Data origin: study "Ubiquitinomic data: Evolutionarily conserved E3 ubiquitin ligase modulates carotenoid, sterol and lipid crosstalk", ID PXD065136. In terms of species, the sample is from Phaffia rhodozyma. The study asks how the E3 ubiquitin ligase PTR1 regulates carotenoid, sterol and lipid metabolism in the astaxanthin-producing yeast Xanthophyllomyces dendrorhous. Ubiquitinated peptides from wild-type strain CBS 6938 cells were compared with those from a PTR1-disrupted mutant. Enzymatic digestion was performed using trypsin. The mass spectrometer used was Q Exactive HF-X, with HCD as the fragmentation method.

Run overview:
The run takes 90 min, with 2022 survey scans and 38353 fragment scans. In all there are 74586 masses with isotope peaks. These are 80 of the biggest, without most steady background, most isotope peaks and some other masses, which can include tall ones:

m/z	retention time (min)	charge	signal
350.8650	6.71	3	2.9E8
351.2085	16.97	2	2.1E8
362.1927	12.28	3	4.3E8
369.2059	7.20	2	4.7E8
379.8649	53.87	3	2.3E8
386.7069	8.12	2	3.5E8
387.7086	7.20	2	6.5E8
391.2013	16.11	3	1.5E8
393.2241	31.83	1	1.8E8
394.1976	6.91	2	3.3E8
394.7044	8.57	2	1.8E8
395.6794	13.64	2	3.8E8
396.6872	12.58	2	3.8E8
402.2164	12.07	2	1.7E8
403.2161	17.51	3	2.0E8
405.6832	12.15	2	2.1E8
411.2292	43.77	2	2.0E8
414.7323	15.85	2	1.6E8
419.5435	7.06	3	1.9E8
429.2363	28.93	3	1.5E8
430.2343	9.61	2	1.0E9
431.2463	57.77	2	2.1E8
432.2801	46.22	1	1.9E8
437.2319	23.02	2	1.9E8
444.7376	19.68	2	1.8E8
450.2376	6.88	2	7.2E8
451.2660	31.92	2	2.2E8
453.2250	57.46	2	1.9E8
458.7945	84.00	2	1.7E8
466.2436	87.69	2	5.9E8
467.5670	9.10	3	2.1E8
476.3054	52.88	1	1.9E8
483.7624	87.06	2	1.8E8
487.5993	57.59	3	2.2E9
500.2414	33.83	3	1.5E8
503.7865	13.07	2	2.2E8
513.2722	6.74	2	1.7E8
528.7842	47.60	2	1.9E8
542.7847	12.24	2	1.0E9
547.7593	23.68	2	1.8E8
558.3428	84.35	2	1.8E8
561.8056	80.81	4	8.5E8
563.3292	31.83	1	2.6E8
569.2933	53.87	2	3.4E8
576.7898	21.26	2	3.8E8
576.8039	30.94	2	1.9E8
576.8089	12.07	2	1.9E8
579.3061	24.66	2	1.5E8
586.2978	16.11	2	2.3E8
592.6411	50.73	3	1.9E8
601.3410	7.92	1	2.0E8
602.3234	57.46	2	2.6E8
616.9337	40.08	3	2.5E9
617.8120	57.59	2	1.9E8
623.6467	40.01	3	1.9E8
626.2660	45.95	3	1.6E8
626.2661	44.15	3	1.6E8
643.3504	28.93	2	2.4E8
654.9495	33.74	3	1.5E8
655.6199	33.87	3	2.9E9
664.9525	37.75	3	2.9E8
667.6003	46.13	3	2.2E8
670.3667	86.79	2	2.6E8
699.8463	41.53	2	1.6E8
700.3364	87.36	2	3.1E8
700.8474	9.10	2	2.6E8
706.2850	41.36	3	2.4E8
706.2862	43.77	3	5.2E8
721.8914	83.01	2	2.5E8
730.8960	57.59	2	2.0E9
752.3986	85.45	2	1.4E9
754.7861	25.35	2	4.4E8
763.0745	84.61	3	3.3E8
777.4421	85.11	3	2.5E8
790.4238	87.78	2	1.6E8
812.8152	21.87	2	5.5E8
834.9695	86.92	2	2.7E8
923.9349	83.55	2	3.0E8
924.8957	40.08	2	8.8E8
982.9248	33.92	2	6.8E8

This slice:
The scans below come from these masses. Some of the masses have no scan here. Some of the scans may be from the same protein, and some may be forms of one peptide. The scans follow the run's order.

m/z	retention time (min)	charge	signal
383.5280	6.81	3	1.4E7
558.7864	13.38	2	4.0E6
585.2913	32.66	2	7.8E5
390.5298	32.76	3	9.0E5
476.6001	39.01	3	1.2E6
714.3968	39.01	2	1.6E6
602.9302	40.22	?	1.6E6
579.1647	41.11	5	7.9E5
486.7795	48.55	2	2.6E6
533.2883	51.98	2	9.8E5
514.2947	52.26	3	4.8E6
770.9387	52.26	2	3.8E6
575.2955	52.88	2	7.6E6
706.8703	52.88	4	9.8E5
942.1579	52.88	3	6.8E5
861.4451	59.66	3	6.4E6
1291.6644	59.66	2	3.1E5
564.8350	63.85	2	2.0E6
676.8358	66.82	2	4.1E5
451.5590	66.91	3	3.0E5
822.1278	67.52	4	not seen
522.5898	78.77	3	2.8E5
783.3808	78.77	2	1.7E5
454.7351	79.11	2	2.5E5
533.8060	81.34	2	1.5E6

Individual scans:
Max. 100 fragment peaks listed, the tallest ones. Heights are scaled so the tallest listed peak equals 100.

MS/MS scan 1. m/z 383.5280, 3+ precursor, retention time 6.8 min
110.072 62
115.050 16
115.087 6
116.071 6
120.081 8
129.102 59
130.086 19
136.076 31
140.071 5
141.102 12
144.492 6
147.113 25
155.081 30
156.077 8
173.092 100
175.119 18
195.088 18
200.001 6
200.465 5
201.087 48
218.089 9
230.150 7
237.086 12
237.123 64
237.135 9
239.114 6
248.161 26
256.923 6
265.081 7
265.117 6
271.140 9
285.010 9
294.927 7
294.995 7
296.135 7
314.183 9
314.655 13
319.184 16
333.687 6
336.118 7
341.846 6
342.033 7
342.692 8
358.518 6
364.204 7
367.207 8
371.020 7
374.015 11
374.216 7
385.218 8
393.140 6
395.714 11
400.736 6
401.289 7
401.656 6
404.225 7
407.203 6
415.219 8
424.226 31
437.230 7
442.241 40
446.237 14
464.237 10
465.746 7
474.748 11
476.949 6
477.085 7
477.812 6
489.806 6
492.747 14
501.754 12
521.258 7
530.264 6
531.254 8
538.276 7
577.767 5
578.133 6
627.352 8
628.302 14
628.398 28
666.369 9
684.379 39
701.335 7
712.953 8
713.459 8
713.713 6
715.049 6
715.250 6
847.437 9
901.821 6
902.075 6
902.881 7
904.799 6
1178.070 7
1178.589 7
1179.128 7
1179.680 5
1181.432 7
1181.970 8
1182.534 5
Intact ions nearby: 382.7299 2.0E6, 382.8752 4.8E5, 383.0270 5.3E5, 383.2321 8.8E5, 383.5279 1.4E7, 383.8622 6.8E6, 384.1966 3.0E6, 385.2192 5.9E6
First choice: AETYK[GG]GHTK (0.99)
Source protein: Uncharacterized protein (A0A0F7SSD1, Phaffia rhodozyma)
Fragment ions:
mz,ion
147.113,y1 +K
248.161,y2 +T
385.218,y3 +H
442.241,y4 +G
684.379,y5 +K[GG]
342.692,y5++
847.437,y6 +Y
424.226,y6++
474.748,y7++ +T
201.087,b2 +AE
129.102,y1-H2O
130.086,y1-NH3
230.150,y2-H2O
116.071,y2-NH3++
367.207,y3-H2O
666.369,y5-H2O
333.687,y5-H2O++
415.219,y6-H2O++
465.746,y7-H2O++
530.264,y8-H2O++
173.092,a2
296.135,int GHT
538.276,int K[GG]GHT
110.072,Imm-H
136.076,Imm-Y

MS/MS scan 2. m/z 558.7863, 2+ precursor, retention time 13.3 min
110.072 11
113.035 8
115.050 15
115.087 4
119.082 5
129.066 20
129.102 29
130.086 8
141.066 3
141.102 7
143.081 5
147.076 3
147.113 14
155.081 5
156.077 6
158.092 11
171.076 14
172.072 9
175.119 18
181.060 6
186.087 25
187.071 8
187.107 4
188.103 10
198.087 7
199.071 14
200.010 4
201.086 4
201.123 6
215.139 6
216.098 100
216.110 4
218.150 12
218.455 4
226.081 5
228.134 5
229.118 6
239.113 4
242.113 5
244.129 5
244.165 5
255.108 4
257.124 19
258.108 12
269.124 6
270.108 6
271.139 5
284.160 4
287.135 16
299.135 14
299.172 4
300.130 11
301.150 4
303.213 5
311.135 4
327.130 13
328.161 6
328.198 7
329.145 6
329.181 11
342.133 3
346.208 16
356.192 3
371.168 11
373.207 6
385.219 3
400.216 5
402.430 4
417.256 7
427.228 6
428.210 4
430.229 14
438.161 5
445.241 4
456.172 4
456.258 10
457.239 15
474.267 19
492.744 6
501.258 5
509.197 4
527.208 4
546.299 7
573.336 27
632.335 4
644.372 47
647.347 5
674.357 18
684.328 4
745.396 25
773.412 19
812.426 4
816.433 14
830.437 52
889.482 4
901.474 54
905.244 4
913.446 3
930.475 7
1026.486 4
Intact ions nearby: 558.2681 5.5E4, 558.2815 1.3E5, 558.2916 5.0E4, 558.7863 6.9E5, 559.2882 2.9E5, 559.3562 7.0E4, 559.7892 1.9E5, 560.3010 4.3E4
First choice: TNAGEAVQQAK (0.99)
Source protein: Uncharacterized protein (A0A0F7SSD1, Phaffia rhodozyma)
Fragment ions:
mz,ion
147.113,y1 +K
218.150,y2 +A
346.208,y3 +Q
474.267,y4 +Q
573.336,y5 +V
644.372,y6 +A
773.412,y7 +E
830.437,y8 +G
901.474,y9 +A
216.098,b2 +TN
287.135,b3 +A
129.102,y1-H2O
130.086,y1-NH3
201.123,y2-NH3
328.198,y3-H2O
329.181,y3-NH3
456.258,y4-H2O
457.239,y4-NH3
812.426,y8-H2O
198.087,b2-H2O
199.071,b2-NH3
269.124,b3-H2O
270.108,b3-NH3
327.130,b4-NH3
456.172,b5-NH3
527.208,b6-NH3
188.103,a2
129.066,int AG
158.092,int NA-CO
186.087,int NA
187.071,int GE
201.086,int EA
228.134,int VQ
257.124,int QQ
258.108,int AGE
299.172,int AVQ
328.161,int QQA
329.145,int AGEA
356.192,int VQQ
427.228,int AVQQ
428.210,int EAVQ

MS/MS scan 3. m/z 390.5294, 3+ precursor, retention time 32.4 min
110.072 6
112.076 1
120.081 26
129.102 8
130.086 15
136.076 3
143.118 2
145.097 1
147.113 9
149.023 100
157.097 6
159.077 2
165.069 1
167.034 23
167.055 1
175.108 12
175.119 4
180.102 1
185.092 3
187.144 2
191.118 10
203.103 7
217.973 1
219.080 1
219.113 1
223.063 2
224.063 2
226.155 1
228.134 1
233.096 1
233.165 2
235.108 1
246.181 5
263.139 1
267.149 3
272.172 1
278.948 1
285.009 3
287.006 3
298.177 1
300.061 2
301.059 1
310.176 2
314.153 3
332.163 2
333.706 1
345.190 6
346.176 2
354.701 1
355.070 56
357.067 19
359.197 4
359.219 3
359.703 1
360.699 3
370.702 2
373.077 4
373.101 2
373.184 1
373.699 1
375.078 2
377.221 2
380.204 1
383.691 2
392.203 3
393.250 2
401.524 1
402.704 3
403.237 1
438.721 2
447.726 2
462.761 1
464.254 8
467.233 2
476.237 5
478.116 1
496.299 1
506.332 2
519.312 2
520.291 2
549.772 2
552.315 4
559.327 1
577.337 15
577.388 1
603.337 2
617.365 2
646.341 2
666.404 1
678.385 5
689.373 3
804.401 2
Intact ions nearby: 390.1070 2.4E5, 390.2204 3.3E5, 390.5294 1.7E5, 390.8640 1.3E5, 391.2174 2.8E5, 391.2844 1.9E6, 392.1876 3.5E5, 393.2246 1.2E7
First choice: AFFDHK[GG]YK (0.99)
Source protein: Uncharacterized protein (A0A0F7SSD1, Phaffia rhodozyma)
Fragment ions:
mz,ion
147.113,y1 +K
310.176,y2 +Y
552.315,y3 +K[GG]
689.373,y4 +H
345.190,y4++
804.401,y5 +D
402.704,y5++
476.237,y6++ +F
549.772,y7++ +F
219.113,b2 +AF
129.102,y1-H2O
130.086,y1-NH3
467.233,y6-H2O++
191.118,a2
110.072,Imm-H
120.081,Imm-F
136.076,Imm-Y

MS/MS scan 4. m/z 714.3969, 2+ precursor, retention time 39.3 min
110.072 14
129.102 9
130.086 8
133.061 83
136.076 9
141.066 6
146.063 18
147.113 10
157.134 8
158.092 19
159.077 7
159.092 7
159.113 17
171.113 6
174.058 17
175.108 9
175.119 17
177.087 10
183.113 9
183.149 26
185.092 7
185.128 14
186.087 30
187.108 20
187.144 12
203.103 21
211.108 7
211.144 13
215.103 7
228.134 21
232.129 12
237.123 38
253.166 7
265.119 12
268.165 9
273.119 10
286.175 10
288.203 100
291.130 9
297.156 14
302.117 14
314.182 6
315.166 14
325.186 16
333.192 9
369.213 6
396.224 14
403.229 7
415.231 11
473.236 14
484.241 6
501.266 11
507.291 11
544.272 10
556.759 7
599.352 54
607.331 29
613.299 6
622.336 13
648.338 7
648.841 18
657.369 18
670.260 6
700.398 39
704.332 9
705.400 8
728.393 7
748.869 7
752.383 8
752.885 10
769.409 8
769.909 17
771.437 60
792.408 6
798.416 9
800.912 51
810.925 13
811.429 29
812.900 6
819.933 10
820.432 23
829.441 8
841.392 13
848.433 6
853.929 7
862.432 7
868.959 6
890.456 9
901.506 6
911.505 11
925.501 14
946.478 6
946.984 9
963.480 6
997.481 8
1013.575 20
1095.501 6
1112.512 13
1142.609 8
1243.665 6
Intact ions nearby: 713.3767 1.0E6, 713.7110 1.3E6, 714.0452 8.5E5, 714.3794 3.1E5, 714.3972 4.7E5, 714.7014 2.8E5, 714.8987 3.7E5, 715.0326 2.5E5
First choice: LATEK[GG]ATPVDIR (0.99)
Source protein: Uncharacterized protein (A0A0F7SSD1, Phaffia rhodozyma)
Fragment ions:
mz,ion
175.119,y1 +R
288.203,y2 +I
403.229,y3 +D
599.352,y5 +PV
700.398,y6 +T
771.437,y7 +A
1013.575,y8 +K[GG]
507.291,y8++
1142.609,y9 +E
1243.665,y10 +T
622.336,y10++
185.128,b2 +LA
286.175,b3 +T
728.393,b6 +EK[GG]A
829.441,b7 +T
158.092,y1-NH3
268.165,b3-H2O
811.429,b7-H2O
157.134,a2
369.213,int ATPV
415.231,int K[GG]AT
473.236,int TEK[GG]
544.272,int ATEK[GG]

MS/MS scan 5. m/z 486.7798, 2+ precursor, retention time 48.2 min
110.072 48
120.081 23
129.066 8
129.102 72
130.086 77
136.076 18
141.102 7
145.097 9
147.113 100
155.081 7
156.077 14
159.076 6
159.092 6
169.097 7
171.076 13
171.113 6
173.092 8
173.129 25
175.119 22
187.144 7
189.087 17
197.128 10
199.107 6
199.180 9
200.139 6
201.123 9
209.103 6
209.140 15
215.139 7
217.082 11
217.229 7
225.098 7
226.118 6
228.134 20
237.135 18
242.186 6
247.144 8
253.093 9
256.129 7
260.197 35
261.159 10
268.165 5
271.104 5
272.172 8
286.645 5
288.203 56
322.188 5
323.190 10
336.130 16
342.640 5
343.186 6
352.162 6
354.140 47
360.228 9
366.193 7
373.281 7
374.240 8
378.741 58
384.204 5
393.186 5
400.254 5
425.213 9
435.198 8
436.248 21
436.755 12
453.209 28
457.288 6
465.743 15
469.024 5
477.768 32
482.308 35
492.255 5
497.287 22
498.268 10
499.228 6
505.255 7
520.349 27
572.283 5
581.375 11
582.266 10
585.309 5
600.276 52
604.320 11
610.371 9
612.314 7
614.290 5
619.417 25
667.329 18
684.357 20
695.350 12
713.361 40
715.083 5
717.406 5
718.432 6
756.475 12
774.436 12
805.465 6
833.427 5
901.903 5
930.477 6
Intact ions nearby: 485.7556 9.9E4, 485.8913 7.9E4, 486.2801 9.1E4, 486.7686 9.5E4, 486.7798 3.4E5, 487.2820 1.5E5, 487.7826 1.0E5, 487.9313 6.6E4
First choice: TDHVFLIK (0.99)
Source protein: Uncharacterized protein (A0A0F7SSD1, Phaffia rhodozyma)
Fragment ions:
mz,ion
147.113,y1 +K
260.197,y2 +I
373.281,y3 +L
520.349,y4 +F
619.417,y5 +V
756.475,y6 +H
378.741,y6++
217.082,b2 +TD
354.140,b3 +H
453.209,b4 +V
600.276,b5 +F
713.361,b6 +L
129.102,y1-H2O
130.086,y1-NH3
242.186,y2-H2O
336.130,b3-H2O
435.198,b4-H2O
582.266,b5-H2O
695.350,b6-H2O
189.087,a2
425.213,a4
572.283,a5
209.140,int HV-CO
225.098,int DH-CO
237.135,int HV
247.144,int VF
253.093,int DH
261.159,int FL
352.162,int DHV
360.228,int VFL
374.240,int FLI
384.204,int HVF
497.287,int HVFL
499.228,int DHVF
110.072,Imm-H
120.081,Imm-F
Likely also present: TPGLVC[Carbamidomethyl]GIR, 2+, precursor 486.77. Ions: y1 175.119, b2 199.107, b3 256.129, y2 288.203, y4 505.255, y5 604.320, y6 717.406

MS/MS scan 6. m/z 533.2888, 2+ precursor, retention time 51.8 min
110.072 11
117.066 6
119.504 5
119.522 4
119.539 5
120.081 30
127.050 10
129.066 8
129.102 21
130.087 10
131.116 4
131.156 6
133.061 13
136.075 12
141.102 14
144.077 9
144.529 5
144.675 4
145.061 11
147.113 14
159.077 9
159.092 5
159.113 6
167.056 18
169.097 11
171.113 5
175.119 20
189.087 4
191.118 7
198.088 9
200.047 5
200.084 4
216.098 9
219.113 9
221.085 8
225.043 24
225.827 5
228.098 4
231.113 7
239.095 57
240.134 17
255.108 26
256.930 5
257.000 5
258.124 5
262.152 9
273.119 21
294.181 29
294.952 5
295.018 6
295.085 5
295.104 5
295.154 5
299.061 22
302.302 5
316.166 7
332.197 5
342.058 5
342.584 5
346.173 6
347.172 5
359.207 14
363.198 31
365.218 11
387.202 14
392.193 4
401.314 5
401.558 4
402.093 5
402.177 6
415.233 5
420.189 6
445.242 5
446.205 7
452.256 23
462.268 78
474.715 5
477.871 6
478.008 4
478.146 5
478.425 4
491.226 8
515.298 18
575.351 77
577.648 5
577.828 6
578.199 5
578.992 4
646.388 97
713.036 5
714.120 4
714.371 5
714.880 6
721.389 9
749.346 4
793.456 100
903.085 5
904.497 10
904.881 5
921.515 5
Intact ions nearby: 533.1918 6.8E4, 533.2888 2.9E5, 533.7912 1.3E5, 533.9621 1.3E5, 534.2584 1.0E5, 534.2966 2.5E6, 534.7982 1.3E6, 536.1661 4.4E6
First choice: GSQFAIVTSR (0.99)
Source protein: Uncharacterized protein (A0A0F7SSD1, Phaffia rhodozyma)
Fragment ions:
mz,ion
175.119,y1 +R
262.152,y2 +S
363.198,y3 +T
462.268,y4 +V
575.351,y5 +I
646.388,y6 +A
793.456,y7 +F
921.515,y8 +Q
145.061,b2 +GS
273.119,b3 +Q
420.189,b4 +F
491.226,b5 +A
346.173,y3-NH3
445.242,y4-NH3
904.497,y8-NH3
452.256,y8-H2O++
127.050,b2-H2O
255.108,b3-H2O
402.177,b4-H2O
117.066,a2
392.193,a4
189.087,int TS
191.118,int FA-CO
198.088,int SQ-H2O
216.098,int SQ
219.113,int FA
332.197,int FAI
347.172,int QFA
120.081,Imm-F

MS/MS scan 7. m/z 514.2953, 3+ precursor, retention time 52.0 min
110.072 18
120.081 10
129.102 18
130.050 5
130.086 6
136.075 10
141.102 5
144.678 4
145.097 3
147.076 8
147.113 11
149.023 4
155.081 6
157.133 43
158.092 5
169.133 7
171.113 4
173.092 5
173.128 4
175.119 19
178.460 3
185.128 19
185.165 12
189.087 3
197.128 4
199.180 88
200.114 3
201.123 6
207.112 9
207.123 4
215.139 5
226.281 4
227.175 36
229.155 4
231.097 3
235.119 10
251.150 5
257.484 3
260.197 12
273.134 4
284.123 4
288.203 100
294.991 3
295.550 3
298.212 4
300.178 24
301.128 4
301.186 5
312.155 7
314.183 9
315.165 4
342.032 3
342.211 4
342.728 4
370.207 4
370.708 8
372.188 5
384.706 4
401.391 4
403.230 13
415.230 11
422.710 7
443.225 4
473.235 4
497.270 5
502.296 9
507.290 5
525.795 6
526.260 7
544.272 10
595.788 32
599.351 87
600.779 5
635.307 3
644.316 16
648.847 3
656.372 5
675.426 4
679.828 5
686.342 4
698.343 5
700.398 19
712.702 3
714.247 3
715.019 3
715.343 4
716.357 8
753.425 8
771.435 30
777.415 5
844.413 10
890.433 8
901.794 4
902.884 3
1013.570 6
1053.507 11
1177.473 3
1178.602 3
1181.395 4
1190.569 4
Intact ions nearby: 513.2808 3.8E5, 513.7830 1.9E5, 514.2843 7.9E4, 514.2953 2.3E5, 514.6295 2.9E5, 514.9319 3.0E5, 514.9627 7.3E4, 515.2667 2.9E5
Against scan 4, this peptide measures about 113.08 Da heavier. Shared peaks include scan 4's y1, y2, y3, y5, y6, y7, y8 and y8++. Moved by the same mass: scan 4's b2 to 298.212 (b3 here).
First choice: LLATEK[GG]ATPVDIR (0.99)
Source protein: Uncharacterized protein (A0A0F7SSD1, Phaffia rhodozyma)
Fragment ions:
mz,ion
175.119,y1 +R
288.203,y2 +I
403.230,y3 +D
502.296,y4 +V
599.351,y5 +P
300.178,y5++
700.398,y6 +T
771.435,y7 +A
1013.570,y8 +K[GG]
507.290,y8++
227.175,b2 +LL
298.212,b3 +A
158.092,y1-NH3
648.847,y11-H2O++
199.180,a2
145.097,int AT-CO
155.081,int AT-H2O
157.133,int LA-CO
169.133,int PV-CO
173.092,int AT
185.128,int LA
197.128,int PV
231.097,int TE
312.155,int PVD
314.183,int K[GG]A
372.188,int EK[GG]
415.230,int K[GG]AT
443.225,int EK[GG]A
473.235,int TEK[GG]
544.272,int ATEK[GG]

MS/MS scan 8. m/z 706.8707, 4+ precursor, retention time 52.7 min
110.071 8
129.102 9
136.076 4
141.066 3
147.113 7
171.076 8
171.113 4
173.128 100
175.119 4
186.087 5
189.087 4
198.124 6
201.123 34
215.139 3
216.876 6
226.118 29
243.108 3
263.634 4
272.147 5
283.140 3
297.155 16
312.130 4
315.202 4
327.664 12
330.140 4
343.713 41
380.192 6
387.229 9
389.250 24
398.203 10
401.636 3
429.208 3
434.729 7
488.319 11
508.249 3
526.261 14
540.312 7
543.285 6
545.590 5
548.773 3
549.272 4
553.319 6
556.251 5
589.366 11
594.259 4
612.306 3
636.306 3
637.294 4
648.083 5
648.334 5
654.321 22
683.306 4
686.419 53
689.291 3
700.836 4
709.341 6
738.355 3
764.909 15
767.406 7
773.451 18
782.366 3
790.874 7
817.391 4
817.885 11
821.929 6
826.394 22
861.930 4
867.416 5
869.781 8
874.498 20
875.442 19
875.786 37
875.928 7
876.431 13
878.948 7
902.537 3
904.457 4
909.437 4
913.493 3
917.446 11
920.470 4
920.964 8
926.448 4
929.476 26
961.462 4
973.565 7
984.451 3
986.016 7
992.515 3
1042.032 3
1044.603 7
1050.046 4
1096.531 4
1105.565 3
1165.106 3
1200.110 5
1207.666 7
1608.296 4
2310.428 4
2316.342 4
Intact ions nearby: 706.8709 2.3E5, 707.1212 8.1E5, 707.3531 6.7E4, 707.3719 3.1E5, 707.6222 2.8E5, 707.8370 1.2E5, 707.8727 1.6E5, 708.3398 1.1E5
First choice: TVPQATQQITNNPSHYAVTSPTVK[GG]K (0.98)
Source protein: Uncharacterized protein (A0A0F7SSD1, Phaffia rhodozyma)
Fragment ions:
mz,ion
147.113,y1 +K
389.250,y2 +K[GG]
488.319,y3 +V
589.366,y4 +T
686.419,y5 +P
343.713,y5++
773.451,y6 +S
387.229,y6++
874.498,y7 +T
973.565,y8 +V
1044.603,y9 +A
1207.666,y10 +Y
764.909,y13++ +PSH
821.929,y14++ +N
878.948,y15++ +N
929.476,y16++ +T
986.016,y17++ +I
1050.046,y18++ +Q
1200.110,y21++ +ATQ
201.123,b2 +TV
926.448,b17++
129.102,y1-H2O
920.470,y16-H2O++
920.964,y16-NH3++
1105.565,y19-NH3++
917.446,b17-H2O++
173.128,a2
171.076,int TS-H2O
171.113,int AV
189.087,int TS
198.124,int PQ-CO
215.139,int IT
226.118,int PQ
297.155,int PQA
312.130,int TNN-H2O
330.140,int TNN
398.203,int PQAT
429.208,int QATQ
526.261,int PQATQ
540.312,int PTVK[GG]
556.251,int PSHYA
654.321,int PQATQQ
110.071,Imm-H
136.076,Imm-Y

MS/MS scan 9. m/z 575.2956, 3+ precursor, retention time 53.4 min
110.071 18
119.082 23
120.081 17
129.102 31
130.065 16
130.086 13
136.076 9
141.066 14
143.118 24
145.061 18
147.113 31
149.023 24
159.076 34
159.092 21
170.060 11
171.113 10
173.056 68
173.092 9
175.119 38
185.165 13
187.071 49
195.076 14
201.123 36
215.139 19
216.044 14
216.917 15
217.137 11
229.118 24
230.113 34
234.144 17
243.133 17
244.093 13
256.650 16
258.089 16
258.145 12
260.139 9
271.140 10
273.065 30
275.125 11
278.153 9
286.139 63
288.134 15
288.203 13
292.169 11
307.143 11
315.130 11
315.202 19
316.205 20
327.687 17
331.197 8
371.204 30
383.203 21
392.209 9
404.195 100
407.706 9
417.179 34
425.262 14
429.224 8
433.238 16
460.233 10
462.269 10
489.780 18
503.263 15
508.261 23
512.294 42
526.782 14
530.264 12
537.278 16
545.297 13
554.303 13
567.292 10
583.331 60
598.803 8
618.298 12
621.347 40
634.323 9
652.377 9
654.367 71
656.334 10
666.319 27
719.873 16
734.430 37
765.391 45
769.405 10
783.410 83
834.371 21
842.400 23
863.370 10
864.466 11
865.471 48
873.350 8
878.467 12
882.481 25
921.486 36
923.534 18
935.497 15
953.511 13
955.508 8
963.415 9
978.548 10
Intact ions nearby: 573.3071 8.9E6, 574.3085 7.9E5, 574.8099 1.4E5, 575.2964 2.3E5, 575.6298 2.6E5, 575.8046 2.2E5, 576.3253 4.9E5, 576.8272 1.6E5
First choice: GEVK[GG]NEAVEAASHLR (0.99)
Source protein: Uncharacterized protein (A0A0F7SSD1, Phaffia rhodozyma)
Fragment ions:
mz,ion
175.119,y1 +R
288.203,y2 +L
425.262,y3 +H
512.294,y4 +S
256.650,y4++
583.331,y5 +A
292.169,y5++
654.367,y6 +A
327.687,y6++
783.410,y7 +E
392.209,y7++
882.481,y8 +V
953.511,y9 +A
598.803,y11++ +NE
719.873,y12++ +K[GG]
769.405,y13++ +V
187.071,b2 +GE
286.139,b3 +V
842.400,b7
383.203,y7-H2O++
864.466,y8-H2O
935.497,y9-H2O
159.076,a2
258.145,a3
230.113,int AAS
315.130,int NEA
110.071,Imm-H

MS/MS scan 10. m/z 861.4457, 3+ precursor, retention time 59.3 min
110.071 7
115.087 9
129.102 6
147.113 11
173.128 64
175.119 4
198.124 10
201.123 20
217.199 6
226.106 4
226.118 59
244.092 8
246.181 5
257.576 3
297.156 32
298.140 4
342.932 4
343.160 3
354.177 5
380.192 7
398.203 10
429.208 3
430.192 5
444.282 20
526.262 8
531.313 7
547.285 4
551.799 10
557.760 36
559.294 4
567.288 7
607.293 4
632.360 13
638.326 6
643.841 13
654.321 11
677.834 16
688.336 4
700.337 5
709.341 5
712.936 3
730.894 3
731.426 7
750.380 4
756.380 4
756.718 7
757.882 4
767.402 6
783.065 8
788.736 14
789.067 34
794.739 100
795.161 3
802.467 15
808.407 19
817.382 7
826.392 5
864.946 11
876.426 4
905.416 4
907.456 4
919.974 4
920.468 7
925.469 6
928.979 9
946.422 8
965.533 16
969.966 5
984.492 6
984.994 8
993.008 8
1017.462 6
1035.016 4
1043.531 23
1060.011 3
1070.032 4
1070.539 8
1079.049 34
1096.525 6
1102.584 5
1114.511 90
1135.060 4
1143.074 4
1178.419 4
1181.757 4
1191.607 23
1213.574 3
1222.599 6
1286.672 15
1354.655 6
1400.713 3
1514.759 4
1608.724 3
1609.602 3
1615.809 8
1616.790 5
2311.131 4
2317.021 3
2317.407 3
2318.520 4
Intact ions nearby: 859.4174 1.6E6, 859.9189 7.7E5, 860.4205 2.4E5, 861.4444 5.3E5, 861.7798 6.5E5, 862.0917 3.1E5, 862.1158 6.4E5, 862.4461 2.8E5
Against scan 8, this peptide measures about 242.14 Da lighter. The peaks in common include that scan's b2 and y1. Moved by the same mass: scan 8's y3 to 246.181 (y2 here), y5 to 444.282 (y4 here), y6 to 531.313 (y5 here), y7 to 632.360 (y6 here), y8 to 731.426 (y7 here).
First choice: TVPQATQQITNNPSHYAVTSPTVK (0.99)
Source protein: Uncharacterized protein (A0A0F7SSD1, Phaffia rhodozyma)
Fragment ions:
mz,ion
147.113,y1 +K
246.181,y2 +V
444.282,y4 +PT
531.313,y5 +S
632.360,y6 +T
731.426,y7 +V
802.467,y8 +A
965.533,y9 +Y
1102.584,y10 +H
551.799,y10++
1286.672,y12 +PS
643.841,y12++
1400.713,y13 +N
1514.759,y14 +N
757.882,y14++
1615.809,y15 +T
808.407,y15++
864.946,y16++ +I
928.979,y17++ +Q
993.008,y18++ +Q
1043.531,y19++ +T
1079.049,y20++ +A
1143.074,y21++ +Q
1191.607,y22++ +P
794.739,y22+++
201.123,b2 +TV
1070.032,b20++
129.102,y1-H2O
919.974,y17-H2O++
920.468,y17-NH3++
984.492,y18-NH3++
1035.016,y19-NH3++
1070.539,y20-NH3++
173.128,a2
297.156,int PQA
398.203,int PQAT
429.208,int QATQ
526.262,int PQATQ
654.321,int PQATQQ
110.071,Imm-H
984.994,y18-NH3++ isotope

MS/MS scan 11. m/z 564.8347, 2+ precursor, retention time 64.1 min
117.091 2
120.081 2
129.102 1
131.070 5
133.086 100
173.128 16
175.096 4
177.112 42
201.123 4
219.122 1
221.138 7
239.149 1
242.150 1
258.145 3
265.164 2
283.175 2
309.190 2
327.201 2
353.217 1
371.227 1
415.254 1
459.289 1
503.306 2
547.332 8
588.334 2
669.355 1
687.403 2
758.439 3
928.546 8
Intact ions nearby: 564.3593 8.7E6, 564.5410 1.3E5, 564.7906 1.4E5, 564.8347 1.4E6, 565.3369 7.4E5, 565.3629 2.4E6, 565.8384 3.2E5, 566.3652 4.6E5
First choice: TVGLAVEQAIK (0.99)
Source protein: Uncharacterized protein (A0A0F7SSD1, Phaffia rhodozyma)
Fragment ions:
mz,ion
459.289,y4
588.334,y5 +E
687.403,y6 +V
758.439,y7 +A
928.546,y9 +GL
201.123,b2 +TV
258.145,b3 +G
371.227,b4 +L
129.102,y1-H2O
353.217,b4-H2O
173.128,a2

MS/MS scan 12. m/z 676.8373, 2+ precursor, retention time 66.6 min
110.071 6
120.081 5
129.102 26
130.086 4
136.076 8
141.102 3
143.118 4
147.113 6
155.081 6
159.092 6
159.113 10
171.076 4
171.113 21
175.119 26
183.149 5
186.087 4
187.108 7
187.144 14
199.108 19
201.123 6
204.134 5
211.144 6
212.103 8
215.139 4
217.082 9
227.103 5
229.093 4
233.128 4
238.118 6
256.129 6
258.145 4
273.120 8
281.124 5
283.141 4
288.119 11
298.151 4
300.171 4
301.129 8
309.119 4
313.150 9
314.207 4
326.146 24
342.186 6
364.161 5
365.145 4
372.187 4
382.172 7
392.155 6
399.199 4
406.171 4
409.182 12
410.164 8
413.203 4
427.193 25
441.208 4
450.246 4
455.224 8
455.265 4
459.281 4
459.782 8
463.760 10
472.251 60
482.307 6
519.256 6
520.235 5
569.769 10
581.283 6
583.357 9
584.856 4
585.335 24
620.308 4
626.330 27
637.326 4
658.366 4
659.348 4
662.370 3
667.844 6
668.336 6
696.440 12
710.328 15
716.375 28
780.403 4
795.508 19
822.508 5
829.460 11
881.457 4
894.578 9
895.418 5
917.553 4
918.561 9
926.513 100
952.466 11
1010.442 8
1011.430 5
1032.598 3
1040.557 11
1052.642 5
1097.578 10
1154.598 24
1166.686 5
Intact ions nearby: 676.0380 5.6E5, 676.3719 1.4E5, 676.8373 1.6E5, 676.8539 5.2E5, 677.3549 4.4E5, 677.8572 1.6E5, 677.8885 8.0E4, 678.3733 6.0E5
First choice: TDALK[GG]EMFQR (0.90)
Source protein: Uncharacterized protein (A0A0F7SSD1, Phaffia rhodozyma)
Fragment ions:
mz,ion
175.119,y1 +R
450.246,y3 +FQ
581.283,y4 +M
710.328,y5 +E
952.466,y6 +K[GG]
217.082,b2 +TD
288.119,b3 +A
120.081,Imm-F
Likely also present: TPGGNPLMIPAER, 2+, precursor 676.85. Ions: b2 199.108, b3 256.129, b4 313.150, b5 427.193, y4 472.251, y5 585.335, b7 637.326, y6 716.375, y7 829.460, b9 881.457, y8 926.513, y9 1040.557, y10 1097.578, y11 1154.598

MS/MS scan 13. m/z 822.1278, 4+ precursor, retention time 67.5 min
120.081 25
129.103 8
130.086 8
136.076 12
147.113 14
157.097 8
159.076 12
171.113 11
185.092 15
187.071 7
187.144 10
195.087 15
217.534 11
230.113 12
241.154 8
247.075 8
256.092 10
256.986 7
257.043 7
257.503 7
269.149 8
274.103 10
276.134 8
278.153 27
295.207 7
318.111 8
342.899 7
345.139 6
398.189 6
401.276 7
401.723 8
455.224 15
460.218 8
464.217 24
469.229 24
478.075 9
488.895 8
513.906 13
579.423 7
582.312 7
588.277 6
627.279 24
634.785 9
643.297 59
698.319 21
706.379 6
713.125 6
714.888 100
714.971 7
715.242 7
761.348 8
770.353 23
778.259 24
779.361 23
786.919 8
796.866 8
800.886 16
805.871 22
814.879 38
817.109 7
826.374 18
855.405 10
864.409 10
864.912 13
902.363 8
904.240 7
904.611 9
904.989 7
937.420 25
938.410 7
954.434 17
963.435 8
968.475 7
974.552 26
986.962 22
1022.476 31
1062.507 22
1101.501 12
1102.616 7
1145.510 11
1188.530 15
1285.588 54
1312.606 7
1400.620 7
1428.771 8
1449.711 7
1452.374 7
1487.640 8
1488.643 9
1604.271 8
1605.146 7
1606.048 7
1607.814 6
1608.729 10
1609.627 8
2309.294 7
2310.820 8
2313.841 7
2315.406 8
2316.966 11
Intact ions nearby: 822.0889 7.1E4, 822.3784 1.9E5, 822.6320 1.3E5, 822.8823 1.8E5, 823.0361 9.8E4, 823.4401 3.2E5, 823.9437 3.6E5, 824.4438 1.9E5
First choice: GHTK[GG]SLTETGADSTGAVASDPSFQQAYGEMK (0.99)
Source protein: Uncharacterized protein (A0A0F7SSD1, Phaffia rhodozyma)
Fragment ions:
mz,ion
147.113,y1 +K
278.153,y2 +M
464.217,y4 +GE
627.279,y5 +Y
698.319,y6 +A
826.374,y7 +Q
954.434,y8 +Q
1101.501,y9 +F
1188.530,y10 +S
1285.588,y11 +P
643.297,y11++
1400.620,y12 +D
1487.640,y13 +S
195.087,b2 +GH
968.475,b8
1312.606,b12
779.361,b15++ +STG
814.879,b16++ +A
864.409,b17++ +V
129.103,y1-H2O
130.086,y1-NH3
634.785,y11-NH3++
770.353,b15-H2O++
805.871,b16-H2O++
855.405,b17-H2O++
157.097,int PS-CO
159.076,int TG
171.113,int AV
185.092,int PS
187.071,int AD
230.113,int TGA
256.092,int ADS-H2O
274.103,int ADS
276.134,int FQ
318.111,int GEM
345.139,int TGAD
460.218,int PSFQ
588.277,int PSFQQ
120.081,Imm-F
136.076,Imm-Y
864.912,b17++ isotope
1488.643,y13 isotope

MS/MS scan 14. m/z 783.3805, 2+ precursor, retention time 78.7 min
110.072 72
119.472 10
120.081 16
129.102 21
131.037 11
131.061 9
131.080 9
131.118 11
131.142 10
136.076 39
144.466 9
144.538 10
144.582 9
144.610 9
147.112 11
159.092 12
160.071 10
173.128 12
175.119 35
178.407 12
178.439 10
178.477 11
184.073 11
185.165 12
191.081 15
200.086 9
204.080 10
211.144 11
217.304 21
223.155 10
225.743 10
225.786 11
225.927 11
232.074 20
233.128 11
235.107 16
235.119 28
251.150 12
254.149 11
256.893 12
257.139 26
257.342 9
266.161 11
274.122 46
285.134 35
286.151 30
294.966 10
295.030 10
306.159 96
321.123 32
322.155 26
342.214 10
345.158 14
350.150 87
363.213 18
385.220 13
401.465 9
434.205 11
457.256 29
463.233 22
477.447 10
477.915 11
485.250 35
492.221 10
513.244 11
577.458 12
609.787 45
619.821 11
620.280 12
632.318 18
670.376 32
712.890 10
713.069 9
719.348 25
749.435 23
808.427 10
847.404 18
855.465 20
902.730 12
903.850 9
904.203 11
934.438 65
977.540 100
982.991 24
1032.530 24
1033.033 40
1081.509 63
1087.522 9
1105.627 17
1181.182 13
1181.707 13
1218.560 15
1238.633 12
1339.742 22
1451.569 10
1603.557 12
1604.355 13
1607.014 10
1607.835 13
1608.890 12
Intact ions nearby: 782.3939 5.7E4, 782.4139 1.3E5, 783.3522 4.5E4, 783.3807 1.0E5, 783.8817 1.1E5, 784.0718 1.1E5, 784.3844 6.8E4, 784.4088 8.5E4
First choice: FSLHFSQVQADMR (0.99)
Source protein: Uncharacterized protein (A0A0F7SSD1, Phaffia rhodozyma)
Fragment ions:
mz,ion
175.119,y1 +R
306.159,y2 +M
492.221,y4 +AD
620.280,y5 +Q
934.438,y8 +SQV
1081.509,y9 +F
1218.560,y10 +H
609.787,y10++
235.107,b2 +FS
485.250,b4 +LH
632.318,b5 +F
719.348,b6 +S
847.404,b7 +Q
457.256,a4
110.072,Imm-H
120.081,Imm-F

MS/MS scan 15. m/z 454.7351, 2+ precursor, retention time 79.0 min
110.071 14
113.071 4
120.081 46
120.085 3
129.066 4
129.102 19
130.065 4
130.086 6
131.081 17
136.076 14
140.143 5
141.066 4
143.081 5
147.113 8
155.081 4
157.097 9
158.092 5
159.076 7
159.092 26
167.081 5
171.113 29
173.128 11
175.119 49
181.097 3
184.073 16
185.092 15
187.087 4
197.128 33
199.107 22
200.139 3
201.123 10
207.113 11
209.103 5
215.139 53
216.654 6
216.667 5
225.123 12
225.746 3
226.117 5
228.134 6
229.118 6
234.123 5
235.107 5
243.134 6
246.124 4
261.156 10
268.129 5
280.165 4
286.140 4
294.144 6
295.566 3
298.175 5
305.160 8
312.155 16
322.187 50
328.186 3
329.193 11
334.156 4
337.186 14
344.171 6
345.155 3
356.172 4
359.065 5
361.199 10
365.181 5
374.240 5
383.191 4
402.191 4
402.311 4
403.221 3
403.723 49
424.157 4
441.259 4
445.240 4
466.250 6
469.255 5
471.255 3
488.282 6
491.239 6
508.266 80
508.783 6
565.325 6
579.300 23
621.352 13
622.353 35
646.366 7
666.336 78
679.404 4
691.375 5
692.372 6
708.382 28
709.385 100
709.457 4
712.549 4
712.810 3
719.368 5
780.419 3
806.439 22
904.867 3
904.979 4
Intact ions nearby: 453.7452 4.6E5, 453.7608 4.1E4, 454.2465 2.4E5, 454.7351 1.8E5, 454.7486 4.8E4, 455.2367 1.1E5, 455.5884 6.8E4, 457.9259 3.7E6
First choice: ELSAWFR (0.99)
Source protein: Uncharacterized protein (A0A0F7SSD1, Phaffia rhodozyma)
Fragment ions:
mz,ion
175.119,y1 +R
322.187,y2 +F
508.266,y3 +W
579.300,y4 +A
666.336,y5 +S
243.134,b2 +EL
158.092,y1-NH3
305.160,y2-NH3
491.239,y3-NH3
225.123,b2-H2O
312.155,b3-H2O
383.191,b4-H2O
215.139,a2
345.155,int SAW
120.081,Imm-F
159.092,Imm-W

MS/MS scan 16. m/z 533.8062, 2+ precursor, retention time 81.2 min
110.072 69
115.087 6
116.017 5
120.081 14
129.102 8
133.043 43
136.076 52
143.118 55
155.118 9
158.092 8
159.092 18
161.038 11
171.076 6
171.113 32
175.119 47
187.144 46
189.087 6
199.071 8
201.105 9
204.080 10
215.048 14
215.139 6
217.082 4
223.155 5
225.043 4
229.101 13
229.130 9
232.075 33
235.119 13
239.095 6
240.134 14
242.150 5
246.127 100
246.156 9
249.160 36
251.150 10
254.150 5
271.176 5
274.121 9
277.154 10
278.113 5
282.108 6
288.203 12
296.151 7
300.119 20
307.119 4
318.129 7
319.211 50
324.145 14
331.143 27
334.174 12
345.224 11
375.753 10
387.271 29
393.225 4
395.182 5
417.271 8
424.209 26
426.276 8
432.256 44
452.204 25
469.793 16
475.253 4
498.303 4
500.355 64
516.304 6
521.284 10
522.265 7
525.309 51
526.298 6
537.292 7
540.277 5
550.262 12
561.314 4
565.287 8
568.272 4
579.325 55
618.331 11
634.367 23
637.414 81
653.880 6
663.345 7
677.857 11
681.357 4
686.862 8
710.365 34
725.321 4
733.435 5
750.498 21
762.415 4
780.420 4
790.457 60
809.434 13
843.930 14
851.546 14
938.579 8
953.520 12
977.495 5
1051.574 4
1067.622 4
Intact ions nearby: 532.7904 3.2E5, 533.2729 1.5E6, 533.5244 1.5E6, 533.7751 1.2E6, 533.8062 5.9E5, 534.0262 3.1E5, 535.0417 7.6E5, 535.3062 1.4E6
First choice: LYGVIQAFR (0.98)
Source protein: Uncharacterized protein (A0A0F7SSD1, Phaffia rhodozyma)
Fragment ions:
mz,ion
175.119,y1 +R
393.225,y3 +AF
521.284,y4 +Q
634.367,y5 +I
733.435,y6 +V
790.457,y7 +G
953.520,y8 +Y
277.154,b2 +LY
334.174,b3 +G
158.092,y1-NH3
249.160,a2
120.081,Imm-F
136.076,Imm-Y

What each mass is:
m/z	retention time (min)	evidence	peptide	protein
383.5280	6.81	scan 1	AETYK[GG]GHTK	Uncharacterized protein (A0A0F7SSD1)
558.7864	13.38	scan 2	TNAGEAVQQAK	Uncharacterized protein (A0A0F7SSD1)
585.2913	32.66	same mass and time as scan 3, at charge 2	AFFDHK[GG]YK	Uncharacterized protein (A0A0F7SSD1)
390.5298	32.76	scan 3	AFFDHK[GG]YK	Uncharacterized protein (A0A0F7SSD1)
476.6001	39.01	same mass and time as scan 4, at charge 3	LATEK[GG]ATPVDIR	Uncharacterized protein (A0A0F7SSD1)
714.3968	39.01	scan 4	LATEK[GG]ATPVDIR	Uncharacterized protein (A0A0F7SSD1)
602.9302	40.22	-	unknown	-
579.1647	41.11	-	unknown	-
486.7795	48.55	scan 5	TDHVFLIK	Uncharacterized protein (A0A0F7SSD1)
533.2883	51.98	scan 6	GSQFAIVTSR	Uncharacterized protein (A0A0F7SSD1)
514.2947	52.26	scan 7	LLATEK[GG]ATPVDIR	Uncharacterized protein (A0A0F7SSD1)
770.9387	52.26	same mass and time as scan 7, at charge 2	LLATEK[GG]ATPVDIR	Uncharacterized protein (A0A0F7SSD1)
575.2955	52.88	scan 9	GEVK[GG]NEAVEAASHLR	Uncharacterized protein (A0A0F7SSD1)
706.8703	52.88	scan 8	TVPQATQQITNNPSHYAVTSPTVK[GG]K	Uncharacterized protein (A0A0F7SSD1)
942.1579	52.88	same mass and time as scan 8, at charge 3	TVPQATQQITNNPSHYAVTSPTVK[GG]K	Uncharacterized protein (A0A0F7SSD1)
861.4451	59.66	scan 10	TVPQATQQITNNPSHYAVTSPTVK	Uncharacterized protein (A0A0F7SSD1)
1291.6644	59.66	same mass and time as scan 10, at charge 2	TVPQATQQITNNPSHYAVTSPTVK	Uncharacterized protein (A0A0F7SSD1)
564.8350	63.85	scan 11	TVGLAVEQAIK	Uncharacterized protein (A0A0F7SSD1)
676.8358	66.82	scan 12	TDALK[GG]EMFQR	Uncharacterized protein (A0A0F7SSD1)
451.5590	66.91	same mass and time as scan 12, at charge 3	TDALK[GG]EMFQR	Uncharacterized protein (A0A0F7SSD1)
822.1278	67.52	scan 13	GHTK[GG]SLTETGADSTGAVASDPSFQQAYGEMK	Uncharacterized protein (A0A0F7SSD1)
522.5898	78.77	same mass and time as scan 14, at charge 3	FSLHFSQVQADMR	Uncharacterized protein (A0A0F7SSD1)
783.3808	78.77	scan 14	FSLHFSQVQADMR	Uncharacterized protein (A0A0F7SSD1)
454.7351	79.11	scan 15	ELSAWFR	Uncharacterized protein (A0A0F7SSD1)
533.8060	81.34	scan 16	LYGVIQAFR	Uncharacterized protein (A0A0F7SSD1)

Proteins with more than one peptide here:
- Scans 1, 2, 3, 4, 5, 6, 7, 8, 9, 10, 11, 12, 13, 14, 15 and 16: 16 peptides of Uncharacterized protein (A0A0F7SSD1, Phaffia rhodozyma). These scans cover residues 2-26, 38-46, 60-72, 132-146, 250-260, 402-437, 468-474, 508-515, 640-652, 695-702, 738-748, 777-786 and 806-815 of its 946 residues.